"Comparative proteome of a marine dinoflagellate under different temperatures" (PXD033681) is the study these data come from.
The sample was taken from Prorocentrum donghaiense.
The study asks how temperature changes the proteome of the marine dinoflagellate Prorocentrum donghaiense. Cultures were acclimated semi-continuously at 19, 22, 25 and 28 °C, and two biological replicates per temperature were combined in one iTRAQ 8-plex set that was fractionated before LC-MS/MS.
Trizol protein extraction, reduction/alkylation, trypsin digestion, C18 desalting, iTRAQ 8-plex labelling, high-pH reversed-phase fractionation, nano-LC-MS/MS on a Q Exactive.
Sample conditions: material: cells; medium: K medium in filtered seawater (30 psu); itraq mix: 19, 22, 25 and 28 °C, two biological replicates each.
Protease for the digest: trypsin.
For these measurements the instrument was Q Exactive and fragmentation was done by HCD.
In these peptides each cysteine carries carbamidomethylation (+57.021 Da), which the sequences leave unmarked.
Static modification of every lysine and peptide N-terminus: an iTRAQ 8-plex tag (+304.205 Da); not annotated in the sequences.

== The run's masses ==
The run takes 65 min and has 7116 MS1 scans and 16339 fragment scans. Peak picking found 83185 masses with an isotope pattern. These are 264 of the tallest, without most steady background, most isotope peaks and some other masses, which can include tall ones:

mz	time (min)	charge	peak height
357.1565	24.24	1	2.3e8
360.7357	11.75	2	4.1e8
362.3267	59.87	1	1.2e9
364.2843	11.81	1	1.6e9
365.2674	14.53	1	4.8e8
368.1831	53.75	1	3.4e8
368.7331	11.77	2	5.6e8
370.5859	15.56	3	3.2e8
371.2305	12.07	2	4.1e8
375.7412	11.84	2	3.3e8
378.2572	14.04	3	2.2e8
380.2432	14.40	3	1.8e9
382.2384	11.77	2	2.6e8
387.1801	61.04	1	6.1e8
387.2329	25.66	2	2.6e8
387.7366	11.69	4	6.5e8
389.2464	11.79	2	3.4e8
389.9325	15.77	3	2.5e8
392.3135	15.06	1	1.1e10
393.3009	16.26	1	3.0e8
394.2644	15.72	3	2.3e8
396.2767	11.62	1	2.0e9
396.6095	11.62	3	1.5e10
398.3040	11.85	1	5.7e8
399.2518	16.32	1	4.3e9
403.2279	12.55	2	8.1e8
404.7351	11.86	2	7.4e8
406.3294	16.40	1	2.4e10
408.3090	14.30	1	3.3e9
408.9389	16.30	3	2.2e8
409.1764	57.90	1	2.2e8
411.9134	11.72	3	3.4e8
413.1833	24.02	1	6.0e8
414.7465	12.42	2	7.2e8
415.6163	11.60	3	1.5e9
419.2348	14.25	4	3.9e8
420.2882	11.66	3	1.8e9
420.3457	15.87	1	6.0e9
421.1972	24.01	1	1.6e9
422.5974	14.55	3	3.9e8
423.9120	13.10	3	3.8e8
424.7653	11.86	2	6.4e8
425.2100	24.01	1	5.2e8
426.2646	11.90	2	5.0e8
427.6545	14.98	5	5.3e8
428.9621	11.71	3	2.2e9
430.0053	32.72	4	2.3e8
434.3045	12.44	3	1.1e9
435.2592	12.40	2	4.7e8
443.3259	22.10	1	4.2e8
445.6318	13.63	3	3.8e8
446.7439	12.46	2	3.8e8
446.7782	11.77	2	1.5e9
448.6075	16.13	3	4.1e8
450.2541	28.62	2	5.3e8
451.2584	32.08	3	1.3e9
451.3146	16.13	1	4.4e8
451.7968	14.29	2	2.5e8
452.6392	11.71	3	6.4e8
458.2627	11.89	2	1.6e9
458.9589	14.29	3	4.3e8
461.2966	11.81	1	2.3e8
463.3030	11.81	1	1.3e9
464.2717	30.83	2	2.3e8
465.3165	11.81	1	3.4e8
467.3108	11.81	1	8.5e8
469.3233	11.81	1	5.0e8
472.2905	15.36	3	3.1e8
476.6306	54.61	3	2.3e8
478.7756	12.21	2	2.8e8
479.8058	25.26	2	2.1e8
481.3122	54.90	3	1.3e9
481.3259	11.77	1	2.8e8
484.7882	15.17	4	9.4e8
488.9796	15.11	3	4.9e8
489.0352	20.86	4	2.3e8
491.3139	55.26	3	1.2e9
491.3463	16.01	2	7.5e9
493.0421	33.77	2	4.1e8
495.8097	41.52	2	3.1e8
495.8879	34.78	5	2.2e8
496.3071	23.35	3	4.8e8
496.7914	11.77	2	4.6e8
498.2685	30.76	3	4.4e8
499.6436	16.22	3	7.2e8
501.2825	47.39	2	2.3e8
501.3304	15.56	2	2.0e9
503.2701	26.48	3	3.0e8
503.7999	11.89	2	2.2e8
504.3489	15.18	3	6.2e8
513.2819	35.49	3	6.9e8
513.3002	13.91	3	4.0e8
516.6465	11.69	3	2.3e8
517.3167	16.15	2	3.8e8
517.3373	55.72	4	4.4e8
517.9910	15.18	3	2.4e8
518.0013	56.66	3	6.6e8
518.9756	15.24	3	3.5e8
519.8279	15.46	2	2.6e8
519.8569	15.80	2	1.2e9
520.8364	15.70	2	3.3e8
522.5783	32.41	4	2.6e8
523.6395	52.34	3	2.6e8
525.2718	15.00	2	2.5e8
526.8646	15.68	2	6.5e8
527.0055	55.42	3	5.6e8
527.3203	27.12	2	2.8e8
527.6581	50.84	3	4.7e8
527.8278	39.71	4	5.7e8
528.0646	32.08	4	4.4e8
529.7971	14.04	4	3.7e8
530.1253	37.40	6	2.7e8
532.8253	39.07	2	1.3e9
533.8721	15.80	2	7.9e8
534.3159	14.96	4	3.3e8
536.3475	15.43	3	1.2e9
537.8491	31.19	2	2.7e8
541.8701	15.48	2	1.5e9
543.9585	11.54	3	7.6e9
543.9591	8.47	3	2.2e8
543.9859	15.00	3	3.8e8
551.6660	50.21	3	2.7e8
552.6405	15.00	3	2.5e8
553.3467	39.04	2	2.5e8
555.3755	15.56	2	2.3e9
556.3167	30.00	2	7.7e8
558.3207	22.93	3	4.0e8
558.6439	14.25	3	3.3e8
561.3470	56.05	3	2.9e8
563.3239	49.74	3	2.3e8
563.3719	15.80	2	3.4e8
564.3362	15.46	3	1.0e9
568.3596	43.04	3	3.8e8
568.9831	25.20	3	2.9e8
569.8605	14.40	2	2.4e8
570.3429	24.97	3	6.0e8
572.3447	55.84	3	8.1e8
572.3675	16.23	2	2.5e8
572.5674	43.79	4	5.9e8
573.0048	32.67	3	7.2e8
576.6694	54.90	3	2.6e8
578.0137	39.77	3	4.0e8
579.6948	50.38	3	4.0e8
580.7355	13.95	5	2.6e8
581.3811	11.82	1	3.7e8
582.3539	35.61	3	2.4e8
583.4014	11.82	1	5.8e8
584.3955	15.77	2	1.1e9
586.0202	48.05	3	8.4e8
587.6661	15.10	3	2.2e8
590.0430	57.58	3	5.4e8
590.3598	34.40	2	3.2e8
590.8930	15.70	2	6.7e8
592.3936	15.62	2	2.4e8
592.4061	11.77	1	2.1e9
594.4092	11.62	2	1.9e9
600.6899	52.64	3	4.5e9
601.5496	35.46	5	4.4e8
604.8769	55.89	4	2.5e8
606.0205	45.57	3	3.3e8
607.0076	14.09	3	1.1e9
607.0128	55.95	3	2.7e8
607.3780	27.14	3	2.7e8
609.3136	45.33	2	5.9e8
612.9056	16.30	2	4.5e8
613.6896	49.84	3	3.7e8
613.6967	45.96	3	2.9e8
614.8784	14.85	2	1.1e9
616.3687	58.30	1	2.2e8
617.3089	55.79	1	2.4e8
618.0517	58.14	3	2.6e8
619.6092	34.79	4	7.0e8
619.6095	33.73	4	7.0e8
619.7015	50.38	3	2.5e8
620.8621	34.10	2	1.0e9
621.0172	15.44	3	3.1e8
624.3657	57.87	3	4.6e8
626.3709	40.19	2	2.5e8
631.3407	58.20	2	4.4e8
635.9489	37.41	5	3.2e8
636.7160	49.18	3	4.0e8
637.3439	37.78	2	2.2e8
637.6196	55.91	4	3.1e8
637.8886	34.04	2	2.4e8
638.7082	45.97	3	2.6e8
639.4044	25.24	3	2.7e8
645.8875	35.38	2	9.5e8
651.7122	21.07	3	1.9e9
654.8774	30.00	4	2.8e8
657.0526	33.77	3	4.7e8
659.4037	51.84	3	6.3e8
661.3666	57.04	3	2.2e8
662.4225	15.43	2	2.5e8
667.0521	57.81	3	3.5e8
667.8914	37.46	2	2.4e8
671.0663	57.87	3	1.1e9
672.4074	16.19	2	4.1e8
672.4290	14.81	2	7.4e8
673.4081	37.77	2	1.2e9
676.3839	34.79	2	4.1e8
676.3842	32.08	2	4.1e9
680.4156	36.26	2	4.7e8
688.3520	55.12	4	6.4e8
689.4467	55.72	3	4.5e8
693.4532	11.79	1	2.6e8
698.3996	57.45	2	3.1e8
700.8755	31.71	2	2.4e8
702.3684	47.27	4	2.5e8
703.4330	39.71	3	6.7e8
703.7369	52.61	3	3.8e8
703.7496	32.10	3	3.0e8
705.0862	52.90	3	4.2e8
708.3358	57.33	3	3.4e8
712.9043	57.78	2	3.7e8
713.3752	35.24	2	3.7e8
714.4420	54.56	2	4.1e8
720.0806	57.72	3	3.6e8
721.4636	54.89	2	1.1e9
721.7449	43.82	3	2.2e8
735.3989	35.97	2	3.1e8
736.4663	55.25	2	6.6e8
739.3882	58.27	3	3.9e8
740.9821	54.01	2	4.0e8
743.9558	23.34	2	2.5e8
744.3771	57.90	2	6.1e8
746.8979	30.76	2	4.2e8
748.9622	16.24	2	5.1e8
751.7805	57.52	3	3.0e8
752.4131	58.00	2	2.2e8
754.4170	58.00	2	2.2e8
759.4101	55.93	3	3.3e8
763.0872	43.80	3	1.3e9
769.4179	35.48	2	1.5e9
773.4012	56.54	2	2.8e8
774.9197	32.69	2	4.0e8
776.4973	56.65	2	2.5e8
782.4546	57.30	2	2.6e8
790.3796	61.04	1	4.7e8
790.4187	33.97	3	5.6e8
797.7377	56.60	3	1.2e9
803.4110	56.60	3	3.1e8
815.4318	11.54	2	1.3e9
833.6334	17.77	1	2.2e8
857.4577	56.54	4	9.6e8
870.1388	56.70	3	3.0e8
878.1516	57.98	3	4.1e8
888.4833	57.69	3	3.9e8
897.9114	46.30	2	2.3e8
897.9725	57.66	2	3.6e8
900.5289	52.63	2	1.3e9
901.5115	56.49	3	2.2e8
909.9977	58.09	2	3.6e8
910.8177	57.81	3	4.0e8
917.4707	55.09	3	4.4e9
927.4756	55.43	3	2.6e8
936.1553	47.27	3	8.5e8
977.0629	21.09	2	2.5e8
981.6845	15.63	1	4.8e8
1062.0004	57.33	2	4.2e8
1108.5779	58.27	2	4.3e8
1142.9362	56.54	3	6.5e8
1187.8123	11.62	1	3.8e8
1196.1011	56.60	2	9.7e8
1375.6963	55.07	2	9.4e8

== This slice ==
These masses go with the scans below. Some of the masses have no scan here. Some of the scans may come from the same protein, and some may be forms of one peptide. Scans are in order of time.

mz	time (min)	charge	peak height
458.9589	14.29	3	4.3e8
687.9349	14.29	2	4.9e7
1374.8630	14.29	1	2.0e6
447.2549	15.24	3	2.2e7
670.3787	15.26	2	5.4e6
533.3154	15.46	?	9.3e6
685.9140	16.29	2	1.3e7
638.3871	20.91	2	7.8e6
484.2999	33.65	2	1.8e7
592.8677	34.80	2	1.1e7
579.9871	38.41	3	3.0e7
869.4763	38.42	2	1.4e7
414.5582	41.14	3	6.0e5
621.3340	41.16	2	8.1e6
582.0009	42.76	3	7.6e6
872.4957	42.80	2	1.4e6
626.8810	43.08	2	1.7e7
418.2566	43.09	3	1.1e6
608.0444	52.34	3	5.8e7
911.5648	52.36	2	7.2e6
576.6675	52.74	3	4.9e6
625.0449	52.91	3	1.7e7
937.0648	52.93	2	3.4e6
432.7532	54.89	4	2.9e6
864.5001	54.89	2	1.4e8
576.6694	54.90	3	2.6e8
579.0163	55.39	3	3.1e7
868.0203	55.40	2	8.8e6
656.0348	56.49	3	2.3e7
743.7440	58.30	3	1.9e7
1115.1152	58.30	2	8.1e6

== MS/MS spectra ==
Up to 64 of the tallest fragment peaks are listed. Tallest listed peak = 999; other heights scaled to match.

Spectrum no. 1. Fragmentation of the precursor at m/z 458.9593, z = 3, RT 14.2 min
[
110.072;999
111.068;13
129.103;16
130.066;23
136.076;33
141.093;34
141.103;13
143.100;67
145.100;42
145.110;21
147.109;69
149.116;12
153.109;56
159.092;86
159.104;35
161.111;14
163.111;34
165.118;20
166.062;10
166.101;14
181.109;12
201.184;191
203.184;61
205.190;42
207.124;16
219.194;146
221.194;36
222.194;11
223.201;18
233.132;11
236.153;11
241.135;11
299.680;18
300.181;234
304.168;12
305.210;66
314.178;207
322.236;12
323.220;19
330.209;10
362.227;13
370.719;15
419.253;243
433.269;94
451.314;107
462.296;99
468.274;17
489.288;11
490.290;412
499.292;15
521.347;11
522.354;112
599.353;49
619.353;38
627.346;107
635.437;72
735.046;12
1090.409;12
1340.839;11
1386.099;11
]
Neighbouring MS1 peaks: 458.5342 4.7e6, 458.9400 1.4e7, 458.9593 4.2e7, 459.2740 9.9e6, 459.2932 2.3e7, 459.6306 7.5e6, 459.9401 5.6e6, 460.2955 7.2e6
What each peak is:
| m/z | ion |
|---|---|
| 451.314 | y1 |
| 522.354 | y2 |
| 635.437 | y3 |
| 419.253 | b1 |
| 490.290 | b2 |
| 627.346 | b3 |
| 314.178 | b3^2 |
| 370.719 | b4^2 |
| 462.296 | a2 |
| 599.353 | a3 |
| 110.072 | Imm-H |
| 305.210 | intact tag |
Suggested sequence: NAHILAK
How sure: 95%

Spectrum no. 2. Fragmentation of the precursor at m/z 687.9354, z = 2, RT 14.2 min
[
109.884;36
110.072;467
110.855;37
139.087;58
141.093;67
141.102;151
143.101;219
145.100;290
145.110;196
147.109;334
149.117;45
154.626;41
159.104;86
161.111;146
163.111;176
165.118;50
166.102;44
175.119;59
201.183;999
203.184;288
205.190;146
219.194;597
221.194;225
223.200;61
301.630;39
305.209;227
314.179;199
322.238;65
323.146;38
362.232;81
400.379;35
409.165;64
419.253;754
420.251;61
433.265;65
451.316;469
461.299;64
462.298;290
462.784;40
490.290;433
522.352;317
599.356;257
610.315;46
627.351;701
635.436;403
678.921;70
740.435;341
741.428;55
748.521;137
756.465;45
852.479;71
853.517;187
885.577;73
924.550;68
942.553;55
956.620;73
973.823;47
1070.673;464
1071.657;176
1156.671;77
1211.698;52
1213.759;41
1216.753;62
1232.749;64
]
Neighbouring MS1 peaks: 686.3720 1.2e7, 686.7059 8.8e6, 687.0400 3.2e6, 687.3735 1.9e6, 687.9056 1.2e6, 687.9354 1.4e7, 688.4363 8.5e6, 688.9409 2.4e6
The same neutral mass as scan 1, at another charge and at about the same time. Shared peaks include scan 1's b1, b2, b3, y1, y2 and y3.
What each peak is:
| m/z | ion |
|---|---|
| 451.316 | y1 |
| 522.352 | y2 |
| 635.436 | y3 |
| 748.521 | y4 |
| 885.577 | y5 |
| 956.620 | y6 |
| 419.253 | b1 |
| 490.290 | b2 |
| 627.351 | b3 |
| 740.435 | b4 |
| 853.517 | b5 |
| 924.550 | b6 |
| 462.784 | b6^2 |
| 610.315 | b3-17 |
| 462.298 | a2 |
| 599.356 | a3 |
| 678.921 | parent-18^2 |
| 110.072 | Imm-H |
| 305.209 | intact tag |
Suggested sequence: NAHILAK
How sure: 99%

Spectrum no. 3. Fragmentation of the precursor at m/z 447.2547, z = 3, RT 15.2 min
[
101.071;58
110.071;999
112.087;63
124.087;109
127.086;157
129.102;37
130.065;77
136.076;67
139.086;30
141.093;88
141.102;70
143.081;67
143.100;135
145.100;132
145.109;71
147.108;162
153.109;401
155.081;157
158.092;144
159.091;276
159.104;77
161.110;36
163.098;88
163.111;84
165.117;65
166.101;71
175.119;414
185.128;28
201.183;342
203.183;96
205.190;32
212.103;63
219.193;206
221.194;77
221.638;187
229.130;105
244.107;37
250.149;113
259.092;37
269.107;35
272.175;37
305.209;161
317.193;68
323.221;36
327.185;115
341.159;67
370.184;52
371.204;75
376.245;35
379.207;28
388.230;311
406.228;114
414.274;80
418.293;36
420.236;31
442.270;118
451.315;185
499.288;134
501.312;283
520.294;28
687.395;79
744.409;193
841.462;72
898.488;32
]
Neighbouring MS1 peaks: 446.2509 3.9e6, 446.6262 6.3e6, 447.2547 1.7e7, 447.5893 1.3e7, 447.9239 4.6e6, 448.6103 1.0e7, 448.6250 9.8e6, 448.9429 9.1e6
What each peak is:
| m/z | ion |
|---|---|
| 175.119 | y1 |
| 317.193 | y3 |
| 388.230 | y4 |
| 501.312 | y5 |
| 687.395 | y6 |
| 744.409 | y7 |
| 841.462 | y8 |
| 898.488 | y9 |
| 442.270 | b1 |
| 221.638 | b1^2 |
| 499.288 | b2 |
| 250.149 | b2^2 |
| 327.185 | b4^2 |
| 158.092 | y1-17 |
| 229.130 | y2-17 |
| 371.204 | y4-17 |
| 414.274 | a1 |
| 127.086 | int GP-28 |
| 143.081 | int AA |
| 155.081 | int GP |
| 185.128 | int IA |
| 212.103 | int GPG |
| 244.107 | int GW |
| 341.159 | int PGW |
| 110.071 | Imm-H |
| 112.087 | Imm-R-17 |
| 159.091 | Imm-W |
| 305.209 | intact tag |
Suggested sequence: HGPGWIAAAR
How sure: 99%

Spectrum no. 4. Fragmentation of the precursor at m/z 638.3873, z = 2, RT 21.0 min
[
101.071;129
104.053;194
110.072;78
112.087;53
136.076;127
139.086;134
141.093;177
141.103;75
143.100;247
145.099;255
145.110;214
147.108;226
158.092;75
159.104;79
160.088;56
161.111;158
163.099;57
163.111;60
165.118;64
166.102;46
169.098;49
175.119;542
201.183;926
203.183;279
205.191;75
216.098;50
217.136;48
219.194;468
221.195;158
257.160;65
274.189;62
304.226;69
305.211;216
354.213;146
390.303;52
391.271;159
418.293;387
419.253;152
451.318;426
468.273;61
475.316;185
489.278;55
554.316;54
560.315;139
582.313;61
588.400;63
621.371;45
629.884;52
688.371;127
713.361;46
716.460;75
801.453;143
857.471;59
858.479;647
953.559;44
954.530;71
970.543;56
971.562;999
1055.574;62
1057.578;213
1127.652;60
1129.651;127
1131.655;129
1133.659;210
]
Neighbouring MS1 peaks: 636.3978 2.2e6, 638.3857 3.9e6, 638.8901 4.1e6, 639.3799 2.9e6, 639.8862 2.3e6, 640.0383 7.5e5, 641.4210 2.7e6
What each peak is:
| m/z | ion |
|---|---|
| 175.119 | y1 |
| 274.189 | y2 |
| 489.278 | y4 |
| 560.315 | y5 |
| 688.371 | y6 |
| 801.453 | y7 |
| 858.479 | y8 |
| 418.293 | b1 |
| 475.316 | b2 |
| 588.400 | b3 |
| 716.460 | b4 |
| 158.092 | y1-17 |
| 257.160 | y2-17 |
| 390.303 | a1 |
| 629.884 | parent-17^2 |
| 101.071 | Imm-Q |
| 112.087 | Imm-R-17 |
| 305.211 | intact tag |
Suggested sequence: LGLQASQVR
How sure: 99%

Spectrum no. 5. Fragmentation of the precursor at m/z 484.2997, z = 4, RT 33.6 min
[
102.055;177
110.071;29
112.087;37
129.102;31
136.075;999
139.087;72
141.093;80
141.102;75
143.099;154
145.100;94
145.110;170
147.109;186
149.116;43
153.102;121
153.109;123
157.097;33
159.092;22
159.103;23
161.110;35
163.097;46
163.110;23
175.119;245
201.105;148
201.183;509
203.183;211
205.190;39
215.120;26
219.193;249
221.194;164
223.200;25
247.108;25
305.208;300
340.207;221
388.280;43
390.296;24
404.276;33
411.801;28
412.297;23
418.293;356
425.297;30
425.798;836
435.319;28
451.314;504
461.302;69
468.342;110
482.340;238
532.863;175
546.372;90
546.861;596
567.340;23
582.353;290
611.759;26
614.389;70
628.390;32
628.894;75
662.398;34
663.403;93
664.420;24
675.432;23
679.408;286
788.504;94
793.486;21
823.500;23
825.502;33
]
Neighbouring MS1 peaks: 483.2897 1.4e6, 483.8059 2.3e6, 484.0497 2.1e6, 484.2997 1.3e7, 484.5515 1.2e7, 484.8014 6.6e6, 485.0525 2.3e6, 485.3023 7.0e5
What each peak is:
| m/z | ion |
|---|---|
| 451.314 | y1 |
| 582.353 | y2 |
| 679.408 | y3 |
| 340.207 | y3^2 |
| 418.293 | b1 |
| 425.798 | b2^2 |
| 482.340 | b3^2 |
| 546.861 | b4^2 |
| 628.390 | b5^2 |
| 390.296 | a1 |
| 675.432 | int KLE |
| 102.055 | Imm-E |
| 136.075 | Imm-Y |
| 305.208 | intact tag |
Suggested sequence: IKLEYPMK
How sure: 90%

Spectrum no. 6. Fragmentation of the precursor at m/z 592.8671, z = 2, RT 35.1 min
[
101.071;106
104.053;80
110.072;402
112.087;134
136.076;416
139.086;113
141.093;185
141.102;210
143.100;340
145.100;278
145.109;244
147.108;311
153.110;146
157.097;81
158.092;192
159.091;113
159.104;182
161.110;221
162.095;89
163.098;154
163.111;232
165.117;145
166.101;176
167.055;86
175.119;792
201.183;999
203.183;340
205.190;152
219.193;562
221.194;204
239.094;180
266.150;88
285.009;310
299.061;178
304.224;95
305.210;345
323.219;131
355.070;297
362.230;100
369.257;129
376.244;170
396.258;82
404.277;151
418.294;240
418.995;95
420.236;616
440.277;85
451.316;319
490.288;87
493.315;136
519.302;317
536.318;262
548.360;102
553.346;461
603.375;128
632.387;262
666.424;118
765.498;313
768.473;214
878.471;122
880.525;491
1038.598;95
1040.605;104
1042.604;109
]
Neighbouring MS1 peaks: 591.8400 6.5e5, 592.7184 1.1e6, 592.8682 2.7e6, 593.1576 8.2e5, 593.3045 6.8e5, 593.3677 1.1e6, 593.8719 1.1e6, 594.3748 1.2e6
What each peak is:
| m/z | ion |
|---|---|
| 175.119 | y1 |
| 553.346 | y5 |
| 666.424 | y6 |
| 765.498 | y7 |
| 420.236 | b1 |
| 519.302 | b2 |
| 632.387 | b3 |
| 158.092 | y1-17 |
| 536.318 | y5-17 |
| 266.150 | int PPA |
| 112.087 | Imm-R-17 |
| 305.210 | intact tag |
Suggested sequence: DVIPPALR
How sure: 50%

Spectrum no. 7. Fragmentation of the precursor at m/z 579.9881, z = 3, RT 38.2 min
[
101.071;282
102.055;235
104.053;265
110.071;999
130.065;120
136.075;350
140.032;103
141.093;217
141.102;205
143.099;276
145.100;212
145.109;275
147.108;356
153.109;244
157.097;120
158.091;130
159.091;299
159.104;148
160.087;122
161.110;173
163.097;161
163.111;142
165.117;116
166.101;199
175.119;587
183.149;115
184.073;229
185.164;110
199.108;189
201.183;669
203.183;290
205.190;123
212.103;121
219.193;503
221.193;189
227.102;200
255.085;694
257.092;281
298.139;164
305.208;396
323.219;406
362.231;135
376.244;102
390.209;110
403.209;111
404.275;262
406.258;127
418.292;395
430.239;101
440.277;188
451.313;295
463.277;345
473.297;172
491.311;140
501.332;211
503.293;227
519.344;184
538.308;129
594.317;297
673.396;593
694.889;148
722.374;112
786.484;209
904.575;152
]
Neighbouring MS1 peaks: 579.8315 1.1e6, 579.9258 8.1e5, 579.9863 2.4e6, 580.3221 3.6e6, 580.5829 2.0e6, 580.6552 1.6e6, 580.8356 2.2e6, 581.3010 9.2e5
What each peak is:
| m/z | ion |
|---|---|
| 175.119 | y1 |
| 390.209 | y3 |
| 503.293 | y4 |
| 673.396 | y6 |
| 786.484 | y7 |
| 406.258 | b1 |
| 463.277 | b2 |
| 594.317 | b3 |
| 722.374 | b4 |
| 158.091 | y1-17 |
| 101.071 | Imm-Q |
| 102.055 | Imm-E |
| 104.053 | Imm-M |
Suggested sequence: TGMQTEIGIIQSR
How sure: 99%

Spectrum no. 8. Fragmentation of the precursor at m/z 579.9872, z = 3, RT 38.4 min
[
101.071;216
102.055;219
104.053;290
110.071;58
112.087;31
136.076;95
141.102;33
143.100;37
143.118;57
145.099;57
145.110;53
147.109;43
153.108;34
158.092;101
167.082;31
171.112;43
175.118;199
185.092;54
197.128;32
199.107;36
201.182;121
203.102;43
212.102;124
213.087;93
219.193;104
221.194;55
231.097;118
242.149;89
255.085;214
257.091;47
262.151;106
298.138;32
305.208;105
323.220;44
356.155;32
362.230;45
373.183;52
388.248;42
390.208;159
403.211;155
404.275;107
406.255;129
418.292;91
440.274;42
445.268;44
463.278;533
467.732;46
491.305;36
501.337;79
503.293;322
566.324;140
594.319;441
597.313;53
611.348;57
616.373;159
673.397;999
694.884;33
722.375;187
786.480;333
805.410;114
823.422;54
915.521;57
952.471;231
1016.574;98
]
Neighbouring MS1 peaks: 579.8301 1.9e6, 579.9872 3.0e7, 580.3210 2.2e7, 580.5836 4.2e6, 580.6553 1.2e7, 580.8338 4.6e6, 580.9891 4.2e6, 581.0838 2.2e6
Same precursor as scan 7 and at about the same time. Recurring here: scan 7's b2, b3, b4, y1, y3, y4, y6 and y7.
What each peak is:
| m/z | ion |
|---|---|
| 175.118 | y1 |
| 262.151 | y2 |
| 390.208 | y3 |
| 503.293 | y4 |
| 616.373 | y5 |
| 673.397 | y6 |
| 786.480 | y7 |
| 915.521 | y8 |
| 1016.574 | y9 |
| 406.255 | b1 |
| 463.278 | b2 |
| 594.319 | b3 |
| 722.375 | b4 |
| 823.422 | b5 |
| 952.471 | b6 |
| 158.092 | y1-17 |
| 373.183 | y3-17 |
| 445.268 | b2-18 |
| 805.410 | b5-18 |
| 566.324 | a3 |
| 143.118 | int IG-28 |
| 171.112 | int IG |
| 203.102 | int TE-28 |
| 213.087 | int TE-18 |
| 231.097 | int TE |
| 242.149 | int IQ |
| 101.071 | Imm-Q |
| 102.055 | Imm-E |
| 104.053 | Imm-M |
| 112.087 | Imm-R-17 |
| 305.208 | intact tag |
Suggested sequence: TGMQTEIGIIQSR
How sure: 99%

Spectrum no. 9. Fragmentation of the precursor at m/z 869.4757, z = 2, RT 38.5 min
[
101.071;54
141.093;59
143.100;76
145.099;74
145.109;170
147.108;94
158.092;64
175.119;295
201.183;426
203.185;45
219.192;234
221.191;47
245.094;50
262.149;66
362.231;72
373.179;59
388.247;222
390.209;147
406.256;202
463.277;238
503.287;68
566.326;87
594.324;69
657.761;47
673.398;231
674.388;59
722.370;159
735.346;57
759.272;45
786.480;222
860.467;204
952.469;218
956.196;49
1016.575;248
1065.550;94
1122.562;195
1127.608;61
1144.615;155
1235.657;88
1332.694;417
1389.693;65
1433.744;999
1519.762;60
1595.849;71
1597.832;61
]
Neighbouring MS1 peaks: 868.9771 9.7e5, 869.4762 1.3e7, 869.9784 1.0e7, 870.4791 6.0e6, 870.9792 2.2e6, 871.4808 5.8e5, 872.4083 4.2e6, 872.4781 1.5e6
The same neutral mass as scan 8, in a different charge state and at about the same time. Recurring here: scan 8's b6, y1, y2, y3, y4, y6, y7 and y9.
What each peak is:
| m/z | ion |
|---|---|
| 175.119 | y1 |
| 262.149 | y2 |
| 390.209 | y3 |
| 503.287 | y4 |
| 673.398 | y6 |
| 786.480 | y7 |
| 1016.575 | y9 |
| 1144.615 | y10 |
| 1332.694 | y12 |
| 406.256 | b1 |
| 463.277 | b2 |
| 594.324 | b3 |
| 722.370 | b4 |
| 952.469 | b6 |
| 1065.550 | b7 |
| 1122.562 | b8 |
| 1235.657 | b9 |
| 158.092 | y1-17 |
| 373.179 | y3-17 |
| 1127.608 | y10-17 |
| 566.326 | a3 |
| 860.467 | parent-18^2 |
| 101.071 | Imm-Q |
Suggested sequence: TGMQTEIGIIQSR
How sure: 99%

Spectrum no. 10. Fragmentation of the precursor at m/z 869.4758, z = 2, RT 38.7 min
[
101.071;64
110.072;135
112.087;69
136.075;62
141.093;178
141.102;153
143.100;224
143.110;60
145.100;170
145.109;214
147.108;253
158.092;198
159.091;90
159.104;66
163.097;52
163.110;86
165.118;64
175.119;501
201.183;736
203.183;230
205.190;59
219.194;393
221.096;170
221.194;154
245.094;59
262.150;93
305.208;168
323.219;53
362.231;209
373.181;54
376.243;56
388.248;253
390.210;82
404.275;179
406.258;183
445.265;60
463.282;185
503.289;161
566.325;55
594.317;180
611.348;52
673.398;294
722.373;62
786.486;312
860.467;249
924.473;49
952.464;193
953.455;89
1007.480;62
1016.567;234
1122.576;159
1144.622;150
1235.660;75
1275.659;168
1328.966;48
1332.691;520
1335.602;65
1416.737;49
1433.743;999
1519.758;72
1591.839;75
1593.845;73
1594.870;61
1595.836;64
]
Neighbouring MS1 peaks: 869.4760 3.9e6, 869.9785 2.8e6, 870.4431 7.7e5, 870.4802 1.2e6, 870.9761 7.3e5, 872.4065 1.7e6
The same precursor as scan 9 and at about the same time. Shared peaks include that scan's y2, y3, y4, y6, y7, y9, y10 and y12.
What each peak is:
| m/z | ion |
|---|---|
| 175.119 | y1 |
| 262.150 | y2 |
| 390.210 | y3 |
| 503.289 | y4 |
| 673.398 | y6 |
| 786.486 | y7 |
| 1016.567 | y9 |
| 1144.622 | y10 |
| 1275.659 | y11 |
| 1332.691 | y12 |
| 406.258 | b1 |
| 463.282 | b2 |
| 594.317 | b3 |
| 722.373 | b4 |
| 952.464 | b6 |
| 1122.576 | b8 |
| 1235.660 | b9 |
| 158.092 | y1-17 |
| 373.181 | y3-17 |
| 445.265 | b2-18 |
| 566.325 | a3 |
| 924.473 | a6 |
| 860.467 | parent-18^2 |
| 101.071 | Imm-Q |
| 112.087 | Imm-R-17 |
| 305.208 | intact tag |
Suggested sequence: TGMQTEIGIIQSR
How sure: 99%

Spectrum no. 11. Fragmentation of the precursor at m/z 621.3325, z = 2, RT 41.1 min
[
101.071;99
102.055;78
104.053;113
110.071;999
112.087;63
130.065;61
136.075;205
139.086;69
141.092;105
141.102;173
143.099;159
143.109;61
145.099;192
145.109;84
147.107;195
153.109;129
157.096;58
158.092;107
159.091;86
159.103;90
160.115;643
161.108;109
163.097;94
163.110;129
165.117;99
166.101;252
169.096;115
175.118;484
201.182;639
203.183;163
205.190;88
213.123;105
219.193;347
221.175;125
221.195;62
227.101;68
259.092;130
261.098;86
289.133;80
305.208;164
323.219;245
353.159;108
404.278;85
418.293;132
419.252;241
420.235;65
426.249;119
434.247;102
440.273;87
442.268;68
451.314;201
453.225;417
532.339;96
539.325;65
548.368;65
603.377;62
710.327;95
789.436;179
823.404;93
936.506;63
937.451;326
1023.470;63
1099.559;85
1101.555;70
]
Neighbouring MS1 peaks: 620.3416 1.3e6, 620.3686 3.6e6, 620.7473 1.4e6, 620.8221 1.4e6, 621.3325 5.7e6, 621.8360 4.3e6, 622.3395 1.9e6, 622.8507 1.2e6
What each peak is:
| m/z | ion |
|---|---|
| 175.118 | y1 |
| 453.225 | y3 |
| 710.327 | y6 |
| 823.404 | y7 |
| 419.252 | b1 |
| 532.339 | b2 |
| 603.377 | b3 |
| 789.436 | b5 |
| 936.506 | b6 |
| 158.092 | y1-17 |
| 289.133 | y2-17 |
| 104.053 | Imm-M |
| 112.087 | Imm-R-17 |
Suggested sequence: NLAADFMR
How sure: 99%

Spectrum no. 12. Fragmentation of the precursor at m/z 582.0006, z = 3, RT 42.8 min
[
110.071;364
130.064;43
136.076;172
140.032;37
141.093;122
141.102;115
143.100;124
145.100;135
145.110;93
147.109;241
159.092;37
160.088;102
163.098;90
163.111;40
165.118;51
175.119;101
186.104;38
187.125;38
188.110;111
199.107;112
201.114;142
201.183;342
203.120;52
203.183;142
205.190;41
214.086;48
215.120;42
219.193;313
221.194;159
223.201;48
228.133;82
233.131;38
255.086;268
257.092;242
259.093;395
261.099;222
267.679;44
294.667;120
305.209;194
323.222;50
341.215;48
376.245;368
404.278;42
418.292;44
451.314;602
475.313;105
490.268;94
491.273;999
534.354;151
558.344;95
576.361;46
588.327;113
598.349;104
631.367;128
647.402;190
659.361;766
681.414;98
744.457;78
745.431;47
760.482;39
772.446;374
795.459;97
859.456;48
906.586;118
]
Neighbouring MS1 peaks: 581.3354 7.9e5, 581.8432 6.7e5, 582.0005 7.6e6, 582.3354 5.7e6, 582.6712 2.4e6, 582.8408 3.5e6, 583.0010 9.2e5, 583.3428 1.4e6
What each peak is:
| m/z | ion |
|---|---|
| 451.314 | y1 |
| 598.349 | y2 |
| 859.456 | y4 |
| 376.245 | b1 |
| 491.273 | b2 |
| 588.327 | b3 |
| 659.361 | b4 |
| 772.446 | b5 |
| 534.354 | y2-64 |
| 795.459 | y4-64 |
| 631.367 | a4 |
| 341.215 | int ILN |
| 305.209 | intact tag |
Suggested sequence: ADPAILNFM[Oxidation]K
How sure: 99%

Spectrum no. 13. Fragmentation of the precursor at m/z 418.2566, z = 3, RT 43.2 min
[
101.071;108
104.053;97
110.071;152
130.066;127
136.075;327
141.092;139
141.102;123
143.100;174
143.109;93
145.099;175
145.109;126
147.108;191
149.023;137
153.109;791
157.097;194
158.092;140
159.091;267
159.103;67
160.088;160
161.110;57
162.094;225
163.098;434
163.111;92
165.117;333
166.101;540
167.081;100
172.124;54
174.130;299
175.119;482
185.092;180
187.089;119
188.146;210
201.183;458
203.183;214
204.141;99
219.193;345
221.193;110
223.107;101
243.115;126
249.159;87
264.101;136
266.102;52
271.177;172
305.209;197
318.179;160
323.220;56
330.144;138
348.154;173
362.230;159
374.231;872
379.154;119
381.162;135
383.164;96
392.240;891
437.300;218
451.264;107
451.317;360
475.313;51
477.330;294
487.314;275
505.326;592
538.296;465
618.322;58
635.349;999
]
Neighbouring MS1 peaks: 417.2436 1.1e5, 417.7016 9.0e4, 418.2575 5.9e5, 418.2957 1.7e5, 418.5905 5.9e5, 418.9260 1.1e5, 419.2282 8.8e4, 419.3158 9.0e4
What each peak is:
| m/z | ion |
|---|---|
| 175.119 | y1 |
| 451.264 | y3 |
| 538.296 | y4 |
| 635.349 | y5 |
| 318.179 | y5^2 |
| 392.240 | b1 |
| 505.326 | b2 |
| 158.092 | y1-17 |
| 271.177 | y2-17 |
| 618.322 | y5-17 |
| 487.314 | b2-18 |
| 477.330 | a2 |
| 330.144 | int PSY-18 |
| 348.154 | int PSY |
| 136.075 | Imm-Y |
| 305.209 | intact tag |
Suggested sequence: SLIPSYIR
How sure: 99%

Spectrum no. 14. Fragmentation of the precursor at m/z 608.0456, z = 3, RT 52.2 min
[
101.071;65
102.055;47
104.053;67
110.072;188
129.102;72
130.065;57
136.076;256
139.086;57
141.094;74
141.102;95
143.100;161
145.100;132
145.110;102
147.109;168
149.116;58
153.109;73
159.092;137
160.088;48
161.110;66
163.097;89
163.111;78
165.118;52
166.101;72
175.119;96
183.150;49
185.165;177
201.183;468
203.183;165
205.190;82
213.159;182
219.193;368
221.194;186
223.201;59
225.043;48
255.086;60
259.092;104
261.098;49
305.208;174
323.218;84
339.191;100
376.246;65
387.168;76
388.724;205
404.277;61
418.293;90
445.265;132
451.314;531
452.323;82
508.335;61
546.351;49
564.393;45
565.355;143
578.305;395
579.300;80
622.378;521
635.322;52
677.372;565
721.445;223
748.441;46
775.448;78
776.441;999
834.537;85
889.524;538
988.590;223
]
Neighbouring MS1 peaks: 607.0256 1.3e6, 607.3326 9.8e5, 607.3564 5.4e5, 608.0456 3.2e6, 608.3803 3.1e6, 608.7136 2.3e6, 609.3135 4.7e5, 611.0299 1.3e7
What each peak is:
| m/z | ion |
|---|---|
| 451.314 | y1 |
| 565.355 | y2 |
| 622.378 | y3 |
| 721.445 | y4 |
| 578.305 | b3 |
| 677.372 | b4 |
| 776.441 | b5 |
| 889.524 | b6 |
| 988.590 | b7 |
| 445.265 | b2-18 |
| 748.441 | a5 |
| 185.165 | int VI-28 |
| 213.159 | int VI |
| 305.208 | intact tag |
Suggested sequence: GTDVVIVLVGNK
How sure: 99%

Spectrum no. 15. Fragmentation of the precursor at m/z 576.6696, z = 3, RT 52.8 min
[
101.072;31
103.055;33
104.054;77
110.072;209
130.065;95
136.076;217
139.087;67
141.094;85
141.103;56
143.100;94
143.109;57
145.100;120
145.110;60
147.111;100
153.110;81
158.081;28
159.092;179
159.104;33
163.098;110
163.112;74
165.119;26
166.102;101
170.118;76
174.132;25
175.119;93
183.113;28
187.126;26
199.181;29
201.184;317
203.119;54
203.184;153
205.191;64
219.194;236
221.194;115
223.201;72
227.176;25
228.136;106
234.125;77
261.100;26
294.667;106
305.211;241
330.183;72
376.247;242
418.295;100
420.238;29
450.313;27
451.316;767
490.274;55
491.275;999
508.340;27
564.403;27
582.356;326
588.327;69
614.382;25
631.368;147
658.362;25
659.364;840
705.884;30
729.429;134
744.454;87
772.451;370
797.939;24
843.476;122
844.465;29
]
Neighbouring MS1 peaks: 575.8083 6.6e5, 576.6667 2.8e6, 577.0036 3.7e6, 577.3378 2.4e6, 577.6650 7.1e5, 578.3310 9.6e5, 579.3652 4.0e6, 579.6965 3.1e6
Compared with scan 12, this peptide measures about 15.99 Da lighter. Shared peaks include scan 12's b1, b2, b3, b4, b5 and y1. Shifted by that mass: scan 12's y2 to 582.356.
What each peak is:
| m/z | ion |
|---|---|
| 451.316 | y1 |
| 582.356 | y2 |
| 729.429 | y3 |
| 376.247 | b1 |
| 491.275 | b2 |
| 588.327 | b3 |
| 659.364 | b4 |
| 772.451 | b5 |
| 631.368 | a4 |
| 744.454 | a5 |
| 199.181 | int IL-28 |
| 227.176 | int IL |
| 104.054 | Imm-M |
| 305.211 | intact tag |
Suggested sequence: ADPAILNFMK
How sure: 99%

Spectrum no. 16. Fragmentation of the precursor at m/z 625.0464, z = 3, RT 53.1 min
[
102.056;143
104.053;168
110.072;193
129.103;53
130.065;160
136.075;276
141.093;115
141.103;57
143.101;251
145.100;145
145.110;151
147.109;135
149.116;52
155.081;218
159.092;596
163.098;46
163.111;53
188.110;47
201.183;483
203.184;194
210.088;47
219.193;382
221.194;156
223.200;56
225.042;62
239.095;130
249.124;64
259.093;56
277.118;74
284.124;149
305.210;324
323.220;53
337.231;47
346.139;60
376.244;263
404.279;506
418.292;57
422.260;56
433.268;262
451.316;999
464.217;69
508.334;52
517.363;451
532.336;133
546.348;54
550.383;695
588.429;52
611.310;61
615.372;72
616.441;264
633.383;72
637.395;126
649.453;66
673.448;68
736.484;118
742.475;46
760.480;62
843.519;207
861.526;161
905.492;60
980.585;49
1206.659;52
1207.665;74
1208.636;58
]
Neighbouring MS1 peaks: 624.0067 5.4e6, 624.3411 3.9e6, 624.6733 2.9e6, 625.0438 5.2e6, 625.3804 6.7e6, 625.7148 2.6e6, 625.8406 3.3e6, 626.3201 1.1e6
What each peak is:
| m/z | ion |
|---|---|
| 451.316 | y1 |
| 550.383 | y2 |
| 649.453 | y3 |
| 736.484 | y4 |
| 433.268 | y5^2 |
| 404.279 | b1 |
| 517.363 | b2 |
| 673.448 | b4 |
| 760.480 | b5 |
| 861.526 | b6 |
| 742.475 | b5-18 |
| 843.519 | b6-18 |
| 1206.659 | b9-18 |
| 588.429 | a3 |
| 102.056 | Imm-E |
| 305.210 | intact tag |
| 1207.665 | b9-18 isotope |
Suggested sequence: VLVGSTFESVVK
How sure: 99%

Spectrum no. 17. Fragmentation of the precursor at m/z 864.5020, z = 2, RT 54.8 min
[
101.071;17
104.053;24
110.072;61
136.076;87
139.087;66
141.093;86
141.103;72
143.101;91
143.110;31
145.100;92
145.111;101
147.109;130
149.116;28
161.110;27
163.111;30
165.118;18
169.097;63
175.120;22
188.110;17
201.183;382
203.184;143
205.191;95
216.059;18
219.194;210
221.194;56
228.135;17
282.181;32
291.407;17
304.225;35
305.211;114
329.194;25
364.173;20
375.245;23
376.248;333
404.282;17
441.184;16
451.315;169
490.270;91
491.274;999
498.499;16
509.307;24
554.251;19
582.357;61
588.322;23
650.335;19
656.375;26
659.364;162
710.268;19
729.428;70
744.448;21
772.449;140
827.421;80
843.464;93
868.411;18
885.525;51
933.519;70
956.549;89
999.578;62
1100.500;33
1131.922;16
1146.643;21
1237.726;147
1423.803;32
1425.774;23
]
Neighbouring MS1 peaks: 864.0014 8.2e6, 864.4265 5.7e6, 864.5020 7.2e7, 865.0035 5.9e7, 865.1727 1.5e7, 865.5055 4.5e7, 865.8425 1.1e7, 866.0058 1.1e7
Same neutral mass as scan 15, at another charge, but 2 min later. Shared peaks include that scan's b1, b2, b3, b4, b5, y1, y2 and y3.
What each peak is:
| m/z | ion |
|---|---|
| 451.315 | y1 |
| 582.357 | y2 |
| 729.428 | y3 |
| 843.464 | y4 |
| 956.549 | y5 |
| 1237.726 | y8 |
| 376.248 | b1 |
| 491.274 | b2 |
| 588.322 | b3 |
| 659.364 | b4 |
| 772.449 | b5 |
| 885.525 | b6 |
| 999.578 | b7 |
| 1146.643 | b8 |
| 744.448 | a5 |
| 141.103 | int PA-28 |
| 169.097 | int PA |
| 228.135 | int LN |
| 282.181 | int PAI |
| 509.307 | int PAILN |
| 656.375 | int PAILNF |
| 104.053 | Imm-M |
| 305.211 | intact tag |
Suggested sequence: ADPAILNFMK
How sure: 99%

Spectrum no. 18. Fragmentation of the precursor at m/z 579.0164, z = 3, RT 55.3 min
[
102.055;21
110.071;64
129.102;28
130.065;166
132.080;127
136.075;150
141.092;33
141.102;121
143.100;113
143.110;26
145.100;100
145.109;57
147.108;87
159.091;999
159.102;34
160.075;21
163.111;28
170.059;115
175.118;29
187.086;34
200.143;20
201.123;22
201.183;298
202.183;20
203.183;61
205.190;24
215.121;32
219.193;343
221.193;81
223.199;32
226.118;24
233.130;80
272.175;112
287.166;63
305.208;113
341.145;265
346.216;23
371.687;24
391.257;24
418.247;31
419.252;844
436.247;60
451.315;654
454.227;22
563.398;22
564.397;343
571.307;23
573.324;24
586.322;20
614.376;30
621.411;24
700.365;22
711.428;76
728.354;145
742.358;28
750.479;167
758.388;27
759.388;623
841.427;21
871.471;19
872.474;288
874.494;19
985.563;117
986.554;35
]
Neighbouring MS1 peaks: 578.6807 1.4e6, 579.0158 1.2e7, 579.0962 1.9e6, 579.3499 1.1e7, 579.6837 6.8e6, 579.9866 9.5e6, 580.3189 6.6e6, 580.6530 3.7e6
What each peak is:
| m/z | ion |
|---|---|
| 451.315 | y1 |
| 564.397 | y2 |
| 750.479 | y3 |
| 419.252 | b1 |
| 573.324 | b3 |
| 759.388 | b5 |
| 872.474 | b6 |
| 985.563 | b7 |
| 742.358 | b5-17 |
| 391.257 | a1 |
| 226.118 | int PGA |
| 341.145 | int PGAD |
| 454.227 | int PGADL |
| 159.091 | Imm-W |
| 305.208 | intact tag |
Suggested sequence: NPGADLLWLK
How sure: 99%

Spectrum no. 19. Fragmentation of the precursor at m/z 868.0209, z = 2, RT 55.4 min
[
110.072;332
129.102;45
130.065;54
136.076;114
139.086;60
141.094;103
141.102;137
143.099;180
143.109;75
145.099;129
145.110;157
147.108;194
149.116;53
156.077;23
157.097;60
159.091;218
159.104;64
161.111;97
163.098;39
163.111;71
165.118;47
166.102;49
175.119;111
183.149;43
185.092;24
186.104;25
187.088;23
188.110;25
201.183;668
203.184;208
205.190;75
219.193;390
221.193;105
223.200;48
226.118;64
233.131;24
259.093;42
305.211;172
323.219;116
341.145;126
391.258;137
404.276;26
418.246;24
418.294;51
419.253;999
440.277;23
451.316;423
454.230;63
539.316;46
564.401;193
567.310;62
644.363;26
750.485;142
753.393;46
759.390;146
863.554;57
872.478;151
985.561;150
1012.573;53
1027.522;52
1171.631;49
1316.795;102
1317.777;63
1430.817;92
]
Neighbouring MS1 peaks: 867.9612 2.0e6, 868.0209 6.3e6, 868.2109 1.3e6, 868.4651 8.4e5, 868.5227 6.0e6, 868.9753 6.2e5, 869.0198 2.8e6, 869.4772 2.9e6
Same neutral mass as scan 18, in a different charge state and at about the same time. Recurring here: scan 18's b1, b5, b6, b7, y1, y2 and y3.
What each peak is:
| m/z | ion |
|---|---|
| 451.316 | y1 |
| 564.401 | y2 |
| 750.485 | y3 |
| 863.554 | y4 |
| 1316.795 | y9 |
| 419.253 | b1 |
| 644.363 | b4 |
| 759.390 | b5 |
| 872.478 | b6 |
| 985.561 | b7 |
| 1171.631 | b8 |
| 391.258 | a1 |
| 226.118 | int PGA |
| 341.145 | int PGAD |
| 454.230 | int PGADL |
| 567.310 | int PGADLL |
| 159.091 | Imm-W |
| 305.211 | intact tag |
Suggested sequence: NPGADLLWLK
How sure: 99%

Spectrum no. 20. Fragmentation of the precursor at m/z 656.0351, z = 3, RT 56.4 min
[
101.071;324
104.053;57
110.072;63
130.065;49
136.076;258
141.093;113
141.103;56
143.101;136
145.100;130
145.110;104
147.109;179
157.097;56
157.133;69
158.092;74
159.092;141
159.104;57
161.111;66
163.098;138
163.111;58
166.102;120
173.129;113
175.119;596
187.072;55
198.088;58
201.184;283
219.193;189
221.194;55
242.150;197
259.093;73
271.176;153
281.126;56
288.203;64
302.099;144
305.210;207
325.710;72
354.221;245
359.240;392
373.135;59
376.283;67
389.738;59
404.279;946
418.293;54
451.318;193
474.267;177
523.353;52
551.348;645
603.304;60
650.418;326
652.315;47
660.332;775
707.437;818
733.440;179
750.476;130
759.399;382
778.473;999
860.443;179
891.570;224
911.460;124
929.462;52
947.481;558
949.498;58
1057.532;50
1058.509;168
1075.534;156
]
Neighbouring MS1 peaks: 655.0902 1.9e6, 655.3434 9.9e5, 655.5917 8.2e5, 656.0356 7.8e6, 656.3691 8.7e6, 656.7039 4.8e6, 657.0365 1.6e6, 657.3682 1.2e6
What each peak is: none made
Suggested sequence: unassigned

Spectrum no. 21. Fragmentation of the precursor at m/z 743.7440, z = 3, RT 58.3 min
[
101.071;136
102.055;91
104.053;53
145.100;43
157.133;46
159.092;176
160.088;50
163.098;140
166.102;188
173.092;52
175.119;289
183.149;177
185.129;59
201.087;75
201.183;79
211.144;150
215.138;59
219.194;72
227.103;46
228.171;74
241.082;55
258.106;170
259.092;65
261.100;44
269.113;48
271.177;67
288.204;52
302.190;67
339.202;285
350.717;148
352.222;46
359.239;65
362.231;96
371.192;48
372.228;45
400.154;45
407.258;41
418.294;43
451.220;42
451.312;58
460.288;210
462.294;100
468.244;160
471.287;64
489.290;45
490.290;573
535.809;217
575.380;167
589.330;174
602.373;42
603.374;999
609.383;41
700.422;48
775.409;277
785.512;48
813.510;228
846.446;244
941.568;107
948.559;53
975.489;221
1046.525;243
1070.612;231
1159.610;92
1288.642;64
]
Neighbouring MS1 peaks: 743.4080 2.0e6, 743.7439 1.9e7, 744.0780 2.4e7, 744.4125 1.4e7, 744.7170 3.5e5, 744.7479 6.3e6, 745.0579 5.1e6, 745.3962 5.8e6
What each peak is:
| m/z | ion |
|---|---|
| 175.119 | y1 |
| 288.204 | y2 |
| 359.239 | y3 |
| 460.288 | y4 |
| 589.330 | y5 |
| 775.409 | y6 |
| 846.446 | y7 |
| 975.489 | y8 |
| 1046.525 | y9 |
| 1159.610 | y10 |
| 1288.642 | y11 |
| 362.231 | b1 |
| 490.290 | b2 |
| 603.374 | b3 |
| 700.422 | b4 |
| 813.510 | b5 |
| 941.568 | b6 |
| 1070.612 | b7 |
| 271.177 | y2-17 |
| 462.294 | a2 |
| 575.380 | a3 |
| 785.512 | a5 |
| 157.133 | int LA-28 |
| 173.092 | int TA |
| 183.149 | int LP-28 |
| 185.129 | int LA |
| 201.087 | int AE |
| 211.144 | int LP |
| 258.106 | int QE |
| 339.202 | int QLP |
| 371.192 | int LQE |
| 468.244 | int PLQE |
| 101.071 | Imm-Q |
| 102.055 | Imm-E |
| 159.092 | Imm-W |
Suggested sequence: GQLPLQELAEAWETAIR
How sure: 99%

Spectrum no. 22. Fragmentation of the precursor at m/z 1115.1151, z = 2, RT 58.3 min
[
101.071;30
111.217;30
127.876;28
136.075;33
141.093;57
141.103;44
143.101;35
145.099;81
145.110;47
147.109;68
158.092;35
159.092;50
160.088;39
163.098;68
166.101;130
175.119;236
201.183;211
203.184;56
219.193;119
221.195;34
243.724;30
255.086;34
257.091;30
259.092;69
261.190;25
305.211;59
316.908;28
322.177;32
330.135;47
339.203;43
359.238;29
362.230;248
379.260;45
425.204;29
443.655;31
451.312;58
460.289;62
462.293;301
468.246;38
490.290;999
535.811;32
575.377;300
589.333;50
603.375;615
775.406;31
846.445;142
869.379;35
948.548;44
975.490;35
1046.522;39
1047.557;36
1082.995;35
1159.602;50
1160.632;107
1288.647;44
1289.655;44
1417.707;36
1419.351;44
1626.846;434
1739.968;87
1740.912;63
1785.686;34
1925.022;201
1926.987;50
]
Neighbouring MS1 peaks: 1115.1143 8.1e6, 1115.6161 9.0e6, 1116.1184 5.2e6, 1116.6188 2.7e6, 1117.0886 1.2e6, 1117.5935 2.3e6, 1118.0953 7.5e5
The same neutral mass as scan 21, at another charge and at about the same time. Shared peaks include scan 21's y4, y5, y6, y7, y8, y9, y10 and y11.
What each peak is:
| m/z | ion |
|---|---|
| 175.119 | y1 |
| 359.238 | y3 |
| 460.289 | y4 |
| 589.333 | y5 |
| 775.406 | y6 |
| 846.445 | y7 |
| 975.490 | y8 |
| 1046.522 | y9 |
| 1159.602 | y10 |
| 1288.647 | y11 |
| 1626.846 | y14 |
| 362.230 | b1 |
| 490.290 | b2 |
| 603.375 | b3 |
| 158.092 | y1-17 |
| 462.293 | a2 |
| 575.377 | a3 |
| 339.203 | int QLP |
| 468.246 | int PLQE |
| 101.071 | Imm-Q |
| 159.092 | Imm-W |
| 305.211 | intact tag |
| 1289.655 | y11 isotope |
Suggested sequence: GQLPLQELAEAWETAIR
How sure: 99%

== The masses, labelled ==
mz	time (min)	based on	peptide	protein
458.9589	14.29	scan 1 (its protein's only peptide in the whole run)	NAHILAK	EF-hand domain-containing protein (A0ABN9RT16) (rests on one peptide)
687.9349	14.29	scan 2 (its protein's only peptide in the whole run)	NAHILAK	EF-hand domain-containing protein (A0ABN9RT16) (rests on one peptide)
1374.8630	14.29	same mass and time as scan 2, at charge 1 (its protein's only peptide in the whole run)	NAHILAK	EF-hand domain-containing protein (A0ABN9RT16) (rests on one peptide)
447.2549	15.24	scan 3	HGPGWIAAAR	PRP1 splicing factor N-terminal domain-containing protein (A0ABN9SMP7)
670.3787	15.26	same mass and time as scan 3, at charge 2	HGPGWIAAAR	PRP1 splicing factor N-terminal domain-containing protein (A0ABN9SMP7)
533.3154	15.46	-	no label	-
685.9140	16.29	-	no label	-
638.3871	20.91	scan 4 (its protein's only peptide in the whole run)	LGLQASQVR	Ubiquitin-like domain-containing protein (A0ABN9TGX2) (rests on one peptide)
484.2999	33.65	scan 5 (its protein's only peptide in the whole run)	IKLEYPMK	Ribosomal protein S6 (A0ABN9T850) (rests on one peptide)
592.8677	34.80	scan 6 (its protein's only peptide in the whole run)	DVIPPALR (uncertain)	DEAD-box RNA helicase Q domain-containing protein (A0ABN9VNI4), if the peptide is right (rests on one peptide)
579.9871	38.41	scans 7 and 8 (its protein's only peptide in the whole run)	TGMQTEIGIIQSR	P-type ATPase A domain-containing protein (A0ABN9UZ49) (rests on one peptide)
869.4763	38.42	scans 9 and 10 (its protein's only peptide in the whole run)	TGMQTEIGIIQSR	P-type ATPase A domain-containing protein (A0ABN9UZ49) (rests on one peptide)
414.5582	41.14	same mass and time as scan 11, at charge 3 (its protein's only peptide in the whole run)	NLAADFMR	RNA helicase (A0ABN9RTA6) (rests on one peptide)
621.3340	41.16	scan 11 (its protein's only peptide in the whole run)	NLAADFMR	RNA helicase (A0ABN9RTA6) (rests on one peptide)
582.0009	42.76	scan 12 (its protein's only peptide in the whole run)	ADPAILNFM[Oxidation]K	Uncharacterized protein (A0ABN9YAU3) (rests on one peptide)
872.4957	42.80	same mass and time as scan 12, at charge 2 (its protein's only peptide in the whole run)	ADPAILNFM[Oxidation]K	Uncharacterized protein (A0ABN9YAU3) (rests on one peptide)
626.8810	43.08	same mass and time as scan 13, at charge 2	SLIPSYIR	Uncharacterized protein (A0ABN9TH65)
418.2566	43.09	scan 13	SLIPSYIR	Uncharacterized protein (A0ABN9TH65)
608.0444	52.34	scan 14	GTDVVIVLVGNK	Uncharacterized protein (A0ABN9TH65)
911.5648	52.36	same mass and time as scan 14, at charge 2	GTDVVIVLVGNK	Uncharacterized protein (A0ABN9TH65)
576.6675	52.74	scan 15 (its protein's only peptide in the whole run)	ADPAILNFMK	Uncharacterized protein (A0ABN9YAU3) (rests on one peptide)
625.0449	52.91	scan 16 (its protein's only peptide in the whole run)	VLVGSTFESVVK	Protein disulfide-isomerase (A0ABN9VTN5) (rests on one peptide)
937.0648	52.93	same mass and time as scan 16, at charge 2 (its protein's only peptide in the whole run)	VLVGSTFESVVK	Protein disulfide-isomerase (A0ABN9VTN5) (rests on one peptide)
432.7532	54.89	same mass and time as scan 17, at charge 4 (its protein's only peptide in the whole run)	ADPAILNFMK	Uncharacterized protein (A0ABN9YAU3) (rests on one peptide)
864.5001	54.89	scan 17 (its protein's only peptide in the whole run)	ADPAILNFMK	Uncharacterized protein (A0ABN9YAU3) (rests on one peptide)
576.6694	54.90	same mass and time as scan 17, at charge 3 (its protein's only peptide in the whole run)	ADPAILNFMK	Uncharacterized protein (A0ABN9YAU3) (rests on one peptide)
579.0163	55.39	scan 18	NPGADLLWLK	PRP1 splicing factor N-terminal domain-containing protein (A0ABN9SMP7)
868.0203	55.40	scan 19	NPGADLLWLK	PRP1 splicing factor N-terminal domain-containing protein (A0ABN9SMP7)
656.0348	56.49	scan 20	no label	-
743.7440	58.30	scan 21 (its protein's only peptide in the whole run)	GQLPLQELAEAWETAIR	CSD domain-containing protein (A0ABN9WL59) (rests on one peptide)
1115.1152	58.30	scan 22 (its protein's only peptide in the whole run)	GQLPLQELAEAWETAIR	CSD domain-containing protein (A0ABN9WL59) (rests on one peptide)

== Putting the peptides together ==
- Scans 3, 18 and 19: 2 peptides of PRP1 splicing factor N-terminal domain-containing protein (PCOR1329_LOCUS30901, A0ABN9SMP7, Prorocentrum cordatum). These scans cover residues 427-436 and 896-905 of its 1181 residues.
- Scans 13 and 14: 2 peptides of Uncharacterized protein (PCOR1329_LOCUS39044, A0ABN9TH65, Prorocentrum cordatum). These scans cover residues 80-87 and 119-130 of its 211 residues.